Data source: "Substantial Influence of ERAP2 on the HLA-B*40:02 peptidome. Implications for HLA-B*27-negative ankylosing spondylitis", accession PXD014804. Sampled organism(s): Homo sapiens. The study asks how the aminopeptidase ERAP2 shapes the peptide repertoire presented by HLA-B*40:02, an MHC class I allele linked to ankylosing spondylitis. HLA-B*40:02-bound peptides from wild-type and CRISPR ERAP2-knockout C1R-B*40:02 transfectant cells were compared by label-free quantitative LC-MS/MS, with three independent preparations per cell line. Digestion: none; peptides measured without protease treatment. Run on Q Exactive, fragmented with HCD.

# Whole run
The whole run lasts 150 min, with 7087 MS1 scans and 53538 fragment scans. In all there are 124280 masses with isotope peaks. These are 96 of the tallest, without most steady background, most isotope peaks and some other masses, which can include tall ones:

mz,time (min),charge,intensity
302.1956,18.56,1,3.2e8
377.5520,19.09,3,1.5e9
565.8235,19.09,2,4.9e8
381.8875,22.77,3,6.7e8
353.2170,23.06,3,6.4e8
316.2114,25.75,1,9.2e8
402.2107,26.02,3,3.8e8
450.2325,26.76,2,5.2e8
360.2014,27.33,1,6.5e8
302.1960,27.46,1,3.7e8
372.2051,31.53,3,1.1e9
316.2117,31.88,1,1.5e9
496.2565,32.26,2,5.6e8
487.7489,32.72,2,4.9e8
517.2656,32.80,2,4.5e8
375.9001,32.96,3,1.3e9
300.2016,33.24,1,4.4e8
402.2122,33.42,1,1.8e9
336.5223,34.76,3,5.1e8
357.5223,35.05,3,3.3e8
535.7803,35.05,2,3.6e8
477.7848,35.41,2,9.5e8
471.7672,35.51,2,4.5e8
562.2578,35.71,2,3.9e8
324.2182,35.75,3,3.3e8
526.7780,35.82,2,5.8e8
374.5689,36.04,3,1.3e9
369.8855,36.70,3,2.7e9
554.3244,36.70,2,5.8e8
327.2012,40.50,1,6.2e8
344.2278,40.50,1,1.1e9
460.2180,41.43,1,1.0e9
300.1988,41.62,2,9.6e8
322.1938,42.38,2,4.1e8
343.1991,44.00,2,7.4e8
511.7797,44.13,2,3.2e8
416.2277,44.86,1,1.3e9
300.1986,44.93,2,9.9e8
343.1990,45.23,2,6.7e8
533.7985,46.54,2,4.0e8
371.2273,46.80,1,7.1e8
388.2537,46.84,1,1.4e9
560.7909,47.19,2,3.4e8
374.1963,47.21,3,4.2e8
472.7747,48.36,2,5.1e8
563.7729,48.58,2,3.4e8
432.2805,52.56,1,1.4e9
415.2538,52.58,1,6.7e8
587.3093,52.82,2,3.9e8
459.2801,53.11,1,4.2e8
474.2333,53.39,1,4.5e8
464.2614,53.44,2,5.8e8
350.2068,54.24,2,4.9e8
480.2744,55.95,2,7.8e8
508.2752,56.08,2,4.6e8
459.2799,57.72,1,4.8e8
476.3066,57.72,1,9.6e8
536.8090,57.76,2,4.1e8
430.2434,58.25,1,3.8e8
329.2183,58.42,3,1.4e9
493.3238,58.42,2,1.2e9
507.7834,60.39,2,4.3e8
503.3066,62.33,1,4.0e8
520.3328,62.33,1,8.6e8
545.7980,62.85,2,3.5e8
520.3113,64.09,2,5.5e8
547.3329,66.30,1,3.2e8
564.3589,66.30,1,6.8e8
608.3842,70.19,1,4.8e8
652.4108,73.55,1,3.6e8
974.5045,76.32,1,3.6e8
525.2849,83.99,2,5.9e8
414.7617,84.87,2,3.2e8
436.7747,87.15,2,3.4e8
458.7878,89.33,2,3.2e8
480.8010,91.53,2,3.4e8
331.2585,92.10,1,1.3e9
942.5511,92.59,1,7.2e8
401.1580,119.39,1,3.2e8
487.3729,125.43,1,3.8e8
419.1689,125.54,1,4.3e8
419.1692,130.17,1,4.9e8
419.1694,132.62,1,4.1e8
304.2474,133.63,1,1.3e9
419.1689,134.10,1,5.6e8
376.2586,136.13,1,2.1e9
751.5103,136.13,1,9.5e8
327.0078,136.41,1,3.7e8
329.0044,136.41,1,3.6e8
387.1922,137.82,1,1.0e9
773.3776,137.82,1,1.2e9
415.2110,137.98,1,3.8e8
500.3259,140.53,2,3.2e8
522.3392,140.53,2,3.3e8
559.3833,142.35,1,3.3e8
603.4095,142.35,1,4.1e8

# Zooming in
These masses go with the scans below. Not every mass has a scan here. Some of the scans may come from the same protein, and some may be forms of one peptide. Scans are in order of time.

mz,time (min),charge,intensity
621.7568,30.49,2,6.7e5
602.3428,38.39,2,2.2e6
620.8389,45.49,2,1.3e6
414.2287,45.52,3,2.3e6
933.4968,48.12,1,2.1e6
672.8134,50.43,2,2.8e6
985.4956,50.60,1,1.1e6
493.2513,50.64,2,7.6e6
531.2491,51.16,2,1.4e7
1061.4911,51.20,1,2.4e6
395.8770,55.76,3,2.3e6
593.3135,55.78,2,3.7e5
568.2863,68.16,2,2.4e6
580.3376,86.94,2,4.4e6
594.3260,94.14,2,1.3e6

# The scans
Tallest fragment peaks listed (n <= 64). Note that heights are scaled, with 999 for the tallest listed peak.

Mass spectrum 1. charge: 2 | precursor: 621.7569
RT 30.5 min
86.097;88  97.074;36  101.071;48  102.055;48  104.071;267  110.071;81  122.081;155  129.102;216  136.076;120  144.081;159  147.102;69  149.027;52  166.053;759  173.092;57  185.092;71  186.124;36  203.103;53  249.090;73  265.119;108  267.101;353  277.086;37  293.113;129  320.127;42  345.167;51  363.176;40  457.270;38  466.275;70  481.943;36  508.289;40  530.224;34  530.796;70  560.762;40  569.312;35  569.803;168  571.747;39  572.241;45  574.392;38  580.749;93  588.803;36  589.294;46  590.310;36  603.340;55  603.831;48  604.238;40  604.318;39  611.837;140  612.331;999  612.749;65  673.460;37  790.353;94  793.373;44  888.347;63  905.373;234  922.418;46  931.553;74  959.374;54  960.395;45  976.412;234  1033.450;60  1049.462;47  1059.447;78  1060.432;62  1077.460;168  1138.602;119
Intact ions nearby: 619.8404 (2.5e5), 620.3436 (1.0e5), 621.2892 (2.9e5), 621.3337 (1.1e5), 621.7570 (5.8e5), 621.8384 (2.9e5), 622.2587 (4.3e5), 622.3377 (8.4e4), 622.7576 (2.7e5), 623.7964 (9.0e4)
Peak identities:
166.05  y1
267.10  y2
976.41  b8
905.37  b7
1077.46  b9
790.35  b6
1059.45  b9-H2O
249.09  y2-H2O
612.75  prec-H2O++
888.35  b7-NH3
1060.43  b9-NH3
203.10  y2-CH4SO
102.06  imm. E
101.07  a1
1049.46  a9
320.13  y3-H2O
530.22  b9-H2O++
Match: QERNFDDATM(+15.99) [90%]
From: Calponin-2 (CNN2, Q99439)

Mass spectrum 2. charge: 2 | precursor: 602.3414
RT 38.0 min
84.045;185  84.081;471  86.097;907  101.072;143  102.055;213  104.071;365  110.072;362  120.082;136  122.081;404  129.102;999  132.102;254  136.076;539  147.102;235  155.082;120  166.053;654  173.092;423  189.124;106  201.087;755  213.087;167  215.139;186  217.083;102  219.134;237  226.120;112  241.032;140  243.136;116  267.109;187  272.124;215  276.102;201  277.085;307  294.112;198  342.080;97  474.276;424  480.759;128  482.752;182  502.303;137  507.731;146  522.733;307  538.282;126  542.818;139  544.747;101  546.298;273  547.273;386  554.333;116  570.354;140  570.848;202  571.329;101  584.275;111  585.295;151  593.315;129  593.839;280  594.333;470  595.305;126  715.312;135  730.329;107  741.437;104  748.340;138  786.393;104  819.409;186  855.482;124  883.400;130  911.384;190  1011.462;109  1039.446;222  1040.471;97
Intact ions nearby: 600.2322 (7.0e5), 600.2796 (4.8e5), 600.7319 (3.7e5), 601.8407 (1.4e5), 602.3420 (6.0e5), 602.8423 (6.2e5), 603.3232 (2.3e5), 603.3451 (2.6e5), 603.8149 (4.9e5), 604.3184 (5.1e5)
Peak identities:
86.10  imm. L/I
201.09  b2
166.05  y1
84.08  imm. K-NH3
173.09  a2
277.09  y2-NH3
102.06  imm. E
276.10  y2-H2O
294.11  y2
84.05  imm. E-H2O
101.07  imm. Q
502.30  y8++
Match: AELKKVLQQM(+15.99) [90%]
From: Afadin- and alpha-actinin-binding protein (SSX2IP, Q9Y2D8)

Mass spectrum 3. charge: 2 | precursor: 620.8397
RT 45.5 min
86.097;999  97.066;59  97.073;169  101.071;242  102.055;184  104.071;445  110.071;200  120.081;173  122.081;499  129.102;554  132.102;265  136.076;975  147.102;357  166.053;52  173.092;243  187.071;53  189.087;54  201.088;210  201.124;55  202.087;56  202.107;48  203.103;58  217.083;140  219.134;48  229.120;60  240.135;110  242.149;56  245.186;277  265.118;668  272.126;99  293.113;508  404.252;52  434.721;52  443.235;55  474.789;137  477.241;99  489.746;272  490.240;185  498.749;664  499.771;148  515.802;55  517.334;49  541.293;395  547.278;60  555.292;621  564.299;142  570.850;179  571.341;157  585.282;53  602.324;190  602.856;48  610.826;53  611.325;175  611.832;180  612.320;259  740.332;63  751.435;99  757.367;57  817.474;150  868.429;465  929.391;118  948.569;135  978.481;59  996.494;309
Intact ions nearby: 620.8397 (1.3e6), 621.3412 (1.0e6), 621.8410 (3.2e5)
Peak identities:
86.10  imm. L/I
136.08  imm. Y
265.12  a2
498.75  b7++
555.29  b8++
293.11  b2
868.43  b6
996.49  b7
245.19  y2
489.75  b7-H2O++
132.10  y1
612.32  prec-NH3++
101.07  imm. Q
490.24  b7-NH3++
102.06  imm. E
611.83  prec-H2O++
474.79  y7++
948.57  y7
740.33  b5
978.48  b7-H2O
242.15  QI internal
434.72  b6++
Match: YEYRQKQIL [95%]
From: Afadin- and alpha-actinin-binding protein (SSX2IP, Q9Y2D8)

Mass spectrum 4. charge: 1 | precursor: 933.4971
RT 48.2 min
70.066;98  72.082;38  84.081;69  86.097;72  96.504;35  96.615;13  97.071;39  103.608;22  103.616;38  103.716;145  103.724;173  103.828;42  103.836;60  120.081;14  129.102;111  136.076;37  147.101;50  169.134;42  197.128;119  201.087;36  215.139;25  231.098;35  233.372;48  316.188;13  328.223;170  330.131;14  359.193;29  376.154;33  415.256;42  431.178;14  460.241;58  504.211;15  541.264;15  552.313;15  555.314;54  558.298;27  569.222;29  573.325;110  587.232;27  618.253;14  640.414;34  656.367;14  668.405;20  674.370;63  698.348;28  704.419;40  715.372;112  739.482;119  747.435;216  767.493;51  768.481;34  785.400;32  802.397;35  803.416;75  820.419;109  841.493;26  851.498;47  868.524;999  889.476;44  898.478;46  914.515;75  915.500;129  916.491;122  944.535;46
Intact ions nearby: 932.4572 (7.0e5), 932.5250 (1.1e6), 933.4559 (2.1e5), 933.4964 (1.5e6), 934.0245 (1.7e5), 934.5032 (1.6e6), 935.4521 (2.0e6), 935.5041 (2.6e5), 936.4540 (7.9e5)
Peak identities:
747.44  y7
915.50  prec-H2O
916.49  prec-NH3
715.37  b7
86.10  imm. L/I
802.40  b8
698.35  b7-NH3
541.26  b6-H2O
Match: GESATLRSL [90%]
From: Zinc finger HIT domain-containing protein 3 (ZNHIT3, Q15649)
Further peaks fit a co-eluting peptide: AEETSSPVI (1+, m/z 932.46): b2 201.09, y3 328.22, b3 330.13, y4 415.26, b4 431.18

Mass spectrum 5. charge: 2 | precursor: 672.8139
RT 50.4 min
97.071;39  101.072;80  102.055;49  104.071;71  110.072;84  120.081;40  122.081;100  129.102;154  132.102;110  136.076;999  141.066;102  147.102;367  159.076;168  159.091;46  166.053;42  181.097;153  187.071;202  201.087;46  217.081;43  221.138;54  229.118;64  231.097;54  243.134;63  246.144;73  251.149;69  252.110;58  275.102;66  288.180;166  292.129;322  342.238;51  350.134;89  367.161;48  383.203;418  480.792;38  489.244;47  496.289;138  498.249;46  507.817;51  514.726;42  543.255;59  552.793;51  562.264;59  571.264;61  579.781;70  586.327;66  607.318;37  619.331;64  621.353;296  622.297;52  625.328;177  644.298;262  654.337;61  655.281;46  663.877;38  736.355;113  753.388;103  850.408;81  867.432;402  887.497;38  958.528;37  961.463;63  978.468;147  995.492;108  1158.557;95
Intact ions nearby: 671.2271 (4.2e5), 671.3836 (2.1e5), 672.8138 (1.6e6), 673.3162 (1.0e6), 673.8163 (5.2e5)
Peak identities:
136.08  imm. Y
383.20  y3
867.43  y7
292.13  YQ internal
644.30  y10++
187.07  b2
625.33  y5
159.08  a2
978.47  y8-NH3
496.29  y4
736.36  y6-NH3
132.10  y1
995.49  y8
753.39  y6
1158.56  y9
350.13  b3
110.07  imm. H
850.41  y7-NH3
101.07  imm. Q
246.14  y2
579.78  y9++
251.15  IH internal
229.12  y2-NH3
243.13  EI internal
571.26  y9-NH3++
252.11  HN internal
102.06  imm. E
489.24  y8-H2O++
498.25  y8++
607.32  y5-H2O
Match: GEYQNQEIHNL [99%]
From: Ribosome biogenesis protein BMS1 homolog (BMS1, Q14692)

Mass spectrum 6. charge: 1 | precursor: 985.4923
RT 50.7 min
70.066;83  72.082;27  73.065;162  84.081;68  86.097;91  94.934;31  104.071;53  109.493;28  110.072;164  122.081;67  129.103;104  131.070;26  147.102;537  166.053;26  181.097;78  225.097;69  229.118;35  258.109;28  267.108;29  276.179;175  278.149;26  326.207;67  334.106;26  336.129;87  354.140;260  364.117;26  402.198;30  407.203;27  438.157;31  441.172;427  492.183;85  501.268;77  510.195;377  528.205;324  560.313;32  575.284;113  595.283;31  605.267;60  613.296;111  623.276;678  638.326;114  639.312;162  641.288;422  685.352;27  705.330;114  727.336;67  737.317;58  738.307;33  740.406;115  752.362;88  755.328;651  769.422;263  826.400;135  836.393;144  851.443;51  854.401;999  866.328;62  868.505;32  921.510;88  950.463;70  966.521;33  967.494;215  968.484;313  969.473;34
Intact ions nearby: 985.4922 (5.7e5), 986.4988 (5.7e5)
Peak identities:
854.40  b8
623.28  b6-H2O
755.33  b7
441.17  b4
641.29  b6
510.20  b5-H2O
528.21  b5
769.42  y7
354.14  b3
967.49  prec-H2O
110.07  imm. H
836.39  b8-H2O
826.40  a8
613.30  a6
86.10  imm. L/I
225.10  HS internal
727.34  a7
737.32  b7-H2O
738.31  b7-NH3
402.20  SSIN internal
267.11  EH internal
72.08  imm. V
Match: SEHSSINVL [99%]
From: Afadin- and alpha-actinin-binding protein (SSX2IP, Q9Y2D8)

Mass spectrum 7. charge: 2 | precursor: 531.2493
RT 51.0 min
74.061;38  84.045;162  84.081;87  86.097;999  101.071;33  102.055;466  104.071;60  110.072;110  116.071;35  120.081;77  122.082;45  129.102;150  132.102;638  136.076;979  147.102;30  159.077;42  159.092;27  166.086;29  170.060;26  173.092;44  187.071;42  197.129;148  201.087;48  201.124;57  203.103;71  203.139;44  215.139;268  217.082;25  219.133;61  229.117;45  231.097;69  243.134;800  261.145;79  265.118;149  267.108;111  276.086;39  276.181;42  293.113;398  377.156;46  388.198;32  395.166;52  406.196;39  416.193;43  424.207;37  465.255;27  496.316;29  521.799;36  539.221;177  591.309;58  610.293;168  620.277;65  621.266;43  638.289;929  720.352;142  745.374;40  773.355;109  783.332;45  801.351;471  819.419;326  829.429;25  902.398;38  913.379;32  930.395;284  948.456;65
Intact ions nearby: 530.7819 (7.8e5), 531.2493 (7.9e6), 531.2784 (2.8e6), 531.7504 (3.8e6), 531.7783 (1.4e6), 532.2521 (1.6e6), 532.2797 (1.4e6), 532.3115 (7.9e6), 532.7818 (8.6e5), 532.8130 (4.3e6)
Peak identities:
86.10  imm. L/I
136.08  imm. Y
638.29  b6
243.13  y2-H2O
132.10  y1
801.35  b7
102.06  imm. E
293.11  YE internal
930.40  b8
539.22  b5
610.29  a6
84.05  imm. E-H2O
265.12  YE-CO internal
267.11  b2
110.07  imm. H
773.36  a7
261.15  y2
620.28  b6-H2O
395.17  b3
377.16  b3-H2O
621.27  b6-NH3
406.20  y3-H2O
902.40  a8
424.21  y3
101.07  imm. Q
Match: HEQSGVYEL [99%]
From: Angiopoietin-related protein 6 (ANGPTL6, Q8NI99)

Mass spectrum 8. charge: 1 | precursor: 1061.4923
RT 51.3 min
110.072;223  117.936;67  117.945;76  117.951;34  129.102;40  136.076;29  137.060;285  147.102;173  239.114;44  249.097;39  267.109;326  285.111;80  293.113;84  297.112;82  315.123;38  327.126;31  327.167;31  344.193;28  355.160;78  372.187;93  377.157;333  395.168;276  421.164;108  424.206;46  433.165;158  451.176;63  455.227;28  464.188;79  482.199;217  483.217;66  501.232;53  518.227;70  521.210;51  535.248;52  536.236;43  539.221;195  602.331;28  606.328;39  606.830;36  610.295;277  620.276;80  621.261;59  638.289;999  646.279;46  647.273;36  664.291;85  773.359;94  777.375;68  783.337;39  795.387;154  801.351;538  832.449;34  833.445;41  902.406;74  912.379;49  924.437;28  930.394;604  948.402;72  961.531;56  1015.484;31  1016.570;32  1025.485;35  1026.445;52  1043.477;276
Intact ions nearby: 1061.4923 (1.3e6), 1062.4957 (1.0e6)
Same neutral mass as scan 7, in a different charge state and at about the same time. The peaks in common include that scan's b2, b3, b5, b6, b7, b8 and y3.
Peak identities:
638.29  b6
930.39  b8
801.35  b7
267.11  b2
610.30  a6
395.17  b3
1043.48  prec-H2O
110.07  imm. H
482.20  b4
539.22  b5
795.39  y7
773.36  a7
372.19  QSGV internal
293.11  YE internal
620.28  b6-H2O
464.19  b4-H2O
777.38  y7-H2O
621.26  b6-NH3
521.21  b5-H2O
912.38  b8-H2O
424.21  y3
239.11  a2
783.34  b7-H2O
136.08  imm. Y
924.44  y8
Match: HEQSGVYEL [99%]
From: Angiopoietin-related protein 6 (ANGPTL6, Q8NI99)

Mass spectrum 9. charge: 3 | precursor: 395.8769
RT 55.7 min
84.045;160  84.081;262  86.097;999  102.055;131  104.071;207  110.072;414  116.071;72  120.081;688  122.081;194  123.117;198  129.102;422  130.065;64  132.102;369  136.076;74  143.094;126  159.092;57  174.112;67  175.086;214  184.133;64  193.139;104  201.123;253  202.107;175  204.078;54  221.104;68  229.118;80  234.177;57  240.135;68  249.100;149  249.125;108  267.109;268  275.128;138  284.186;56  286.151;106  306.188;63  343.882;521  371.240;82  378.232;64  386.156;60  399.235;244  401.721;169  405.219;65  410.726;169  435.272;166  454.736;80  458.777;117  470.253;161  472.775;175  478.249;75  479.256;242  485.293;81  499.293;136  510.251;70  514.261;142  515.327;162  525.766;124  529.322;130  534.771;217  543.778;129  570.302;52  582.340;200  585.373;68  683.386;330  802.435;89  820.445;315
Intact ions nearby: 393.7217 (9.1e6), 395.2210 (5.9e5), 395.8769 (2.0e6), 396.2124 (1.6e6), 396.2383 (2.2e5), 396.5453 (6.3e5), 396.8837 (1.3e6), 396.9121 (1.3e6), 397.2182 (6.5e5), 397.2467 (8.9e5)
Peak identities:
86.10  imm. L/I
120.08  imm. F
110.07  imm. H
132.10  y1
683.39  y5
820.45  y6
267.11  EH internal
201.12  a2
479.26  y7++
534.77  y8-H2O++
582.34  y4
410.73  y6++
401.72  y6-H2O++
435.27  y3
470.25  y7-H2O++
84.05  imm. E-H2O
249.10  EH-H2O internal
102.06  imm. E
543.78  y8++
249.13  TF internal
802.44  y6-H2O
229.12  b2
Match: VEHHTFFRL [99%]
From: Tyrosine-protein phosphatase non-receptor type 4 (PTPN4, P29074) (or a close relative)

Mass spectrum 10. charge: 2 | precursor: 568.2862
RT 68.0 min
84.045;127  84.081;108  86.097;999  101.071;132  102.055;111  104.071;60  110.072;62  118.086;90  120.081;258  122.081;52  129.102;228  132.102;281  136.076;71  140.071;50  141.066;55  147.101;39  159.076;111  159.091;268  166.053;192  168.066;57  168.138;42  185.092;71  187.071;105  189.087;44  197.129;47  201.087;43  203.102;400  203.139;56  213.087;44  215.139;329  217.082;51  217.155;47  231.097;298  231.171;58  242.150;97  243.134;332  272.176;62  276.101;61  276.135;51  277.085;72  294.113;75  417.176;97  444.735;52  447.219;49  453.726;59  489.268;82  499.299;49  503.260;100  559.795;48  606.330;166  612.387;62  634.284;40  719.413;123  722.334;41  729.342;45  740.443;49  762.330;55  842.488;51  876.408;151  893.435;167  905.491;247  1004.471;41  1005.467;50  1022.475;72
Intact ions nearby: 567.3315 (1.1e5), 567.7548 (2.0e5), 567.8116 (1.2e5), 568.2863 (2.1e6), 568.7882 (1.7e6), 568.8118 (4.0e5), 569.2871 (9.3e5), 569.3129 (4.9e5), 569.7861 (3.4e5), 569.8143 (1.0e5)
Peak identities:
86.10  imm. L/I
243.13  b2
215.14  a2
132.10  y1
120.08  imm. F
893.44  y8
876.41  b8
101.07  imm. Q
84.05  imm. E-H2O
102.06  imm. E
84.08  imm. K-NH3
242.15  y2-H2O
1022.48  y9
276.14  GAF internal
1005.47  b9 isotope
447.22  y8++
729.34  b7
1004.47  b9
Match: LEDDKGAFQL [85%]
From: F-box only protein 5 (FBXO5, Q9UKT4)

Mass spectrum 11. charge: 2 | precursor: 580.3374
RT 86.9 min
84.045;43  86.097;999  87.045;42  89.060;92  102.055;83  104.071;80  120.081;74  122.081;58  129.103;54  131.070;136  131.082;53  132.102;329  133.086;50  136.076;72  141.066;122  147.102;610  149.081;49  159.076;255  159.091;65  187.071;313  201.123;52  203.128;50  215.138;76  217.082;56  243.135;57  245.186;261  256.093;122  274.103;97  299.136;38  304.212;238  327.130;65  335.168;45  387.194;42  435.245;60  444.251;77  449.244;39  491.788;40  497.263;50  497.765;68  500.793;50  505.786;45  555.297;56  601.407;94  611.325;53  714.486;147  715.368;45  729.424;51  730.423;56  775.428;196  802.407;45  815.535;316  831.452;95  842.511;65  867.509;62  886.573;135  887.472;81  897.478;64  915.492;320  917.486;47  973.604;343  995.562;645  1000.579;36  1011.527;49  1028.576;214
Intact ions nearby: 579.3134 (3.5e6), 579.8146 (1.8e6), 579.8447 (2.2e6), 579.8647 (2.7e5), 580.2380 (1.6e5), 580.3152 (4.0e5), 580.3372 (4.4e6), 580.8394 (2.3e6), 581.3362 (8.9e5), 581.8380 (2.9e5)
Compared with scan 4, this peptide measures about 226.17 Da heavier. Recurring here: that scan's b7 and b8. Moved by the same mass: scan 4's y7 to 973.60 (y9 here).
Peak identities:
86.10  imm. L/I
973.60  y9
132.10  y1
915.49  b9
815.54  y7
187.07  b2
245.19  y2
159.08  a2
1028.58  b10
714.49  y6
886.57  y8
256.09  b3-H2O
274.10  b3
601.41  y5
102.06  imm. E
215.14  TL internal
327.13  b4-H2O
897.48  b9-H2O
217.08  ES internal
201.12  SL internal
802.41  b8
715.37  b7
505.79  b10-H2O++
84.05  imm. E-H2O
449.24  b9-H2O++
1000.58  a10
Match: GESATLRSLLL [99%]
From: Zinc finger HIT domain-containing protein 3 (ZNHIT3, Q15649)

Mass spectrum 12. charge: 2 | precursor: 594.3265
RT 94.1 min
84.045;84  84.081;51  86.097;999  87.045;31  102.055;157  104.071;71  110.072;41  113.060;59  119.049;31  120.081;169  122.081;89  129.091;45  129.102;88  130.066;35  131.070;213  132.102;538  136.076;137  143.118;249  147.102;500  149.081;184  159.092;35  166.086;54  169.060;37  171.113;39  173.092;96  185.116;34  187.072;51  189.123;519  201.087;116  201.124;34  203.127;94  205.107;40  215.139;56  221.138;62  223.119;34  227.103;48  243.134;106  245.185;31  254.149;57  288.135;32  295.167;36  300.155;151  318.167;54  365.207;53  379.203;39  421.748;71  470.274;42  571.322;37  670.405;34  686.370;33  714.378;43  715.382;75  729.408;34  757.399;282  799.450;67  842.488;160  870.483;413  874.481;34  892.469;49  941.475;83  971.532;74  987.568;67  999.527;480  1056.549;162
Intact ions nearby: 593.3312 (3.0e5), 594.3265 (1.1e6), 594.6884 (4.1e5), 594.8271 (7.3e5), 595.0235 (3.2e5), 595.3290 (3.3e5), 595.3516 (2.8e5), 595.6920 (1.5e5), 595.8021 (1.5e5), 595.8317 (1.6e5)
Peak identities:
86.10  imm. L/I
132.10  y1
189.12  y2
999.53  b8
870.48  b7
757.40  b6
1056.55  b9
842.49  a7
102.06  imm. E
300.16  y3-H2O
201.09  b2
243.13  EL internal
173.09  a2
84.05  imm. E-H2O
971.53  a8
987.57  y8
215.14  EL-CO internal
318.17  y3
187.07  EG internal
470.27  b4
171.11  y2-H2O
379.20  b6++
571.32  b5
169.06  EG-H2O internal
159.09  imm. W
874.48  y7
729.41  a6
288.14  TW internal
Match: AELRTWIEGL [99%]
From: Calponin-2 (CNN2, Q99439)

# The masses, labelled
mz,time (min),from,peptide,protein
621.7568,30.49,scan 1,QERNFDDATM(+15.99),CNN2
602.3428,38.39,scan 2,AELKKVLQQM(+15.99),SSX2IP
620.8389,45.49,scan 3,YEYRQKQIL,SSX2IP
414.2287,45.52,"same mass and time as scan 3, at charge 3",YEYRQKQIL,SSX2IP
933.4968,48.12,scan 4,GESATLRSL,ZNHIT3
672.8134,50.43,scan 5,GEYQNQEIHNL,BMS1
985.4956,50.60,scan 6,SEHSSINVL,SSX2IP
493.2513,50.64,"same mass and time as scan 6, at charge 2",SEHSSINVL,SSX2IP
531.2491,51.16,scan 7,HEQSGVYEL,ANGPTL6
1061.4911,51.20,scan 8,HEQSGVYEL,ANGPTL6
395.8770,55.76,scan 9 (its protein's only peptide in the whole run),VEHHTFFRL,PTPN4 (or a close relative) (rests on one peptide)
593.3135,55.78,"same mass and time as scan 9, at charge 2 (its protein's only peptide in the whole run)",VEHHTFFRL,PTPN4 (or a close relative) (rests on one peptide)
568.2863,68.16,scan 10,LEDDKGAFQL,FBXO5
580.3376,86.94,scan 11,GESATLRSLLL,ZNHIT3
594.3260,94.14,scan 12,AELRTWIEGL,CNN2

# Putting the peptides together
- Scans 1 and 12: 2 peptides of Calponin-2 (CNN2, Q99439). These scans cover residues 32-41 and 150-159 of its 309 residues.
- Scans 2, 3 and 6: 3 peptides of Afadin- and alpha-actinin-binding protein (SSX2IP, Q9Y2D8). These scans cover residues 263-271, 275-284 and 554-562 of its 614 residues.
- Scans 4 and 11: 2 peptides of Zinc finger HIT domain-containing protein 3 (ZNHIT3, Q15649). These scans cover residues 96-106 of its 155 residues.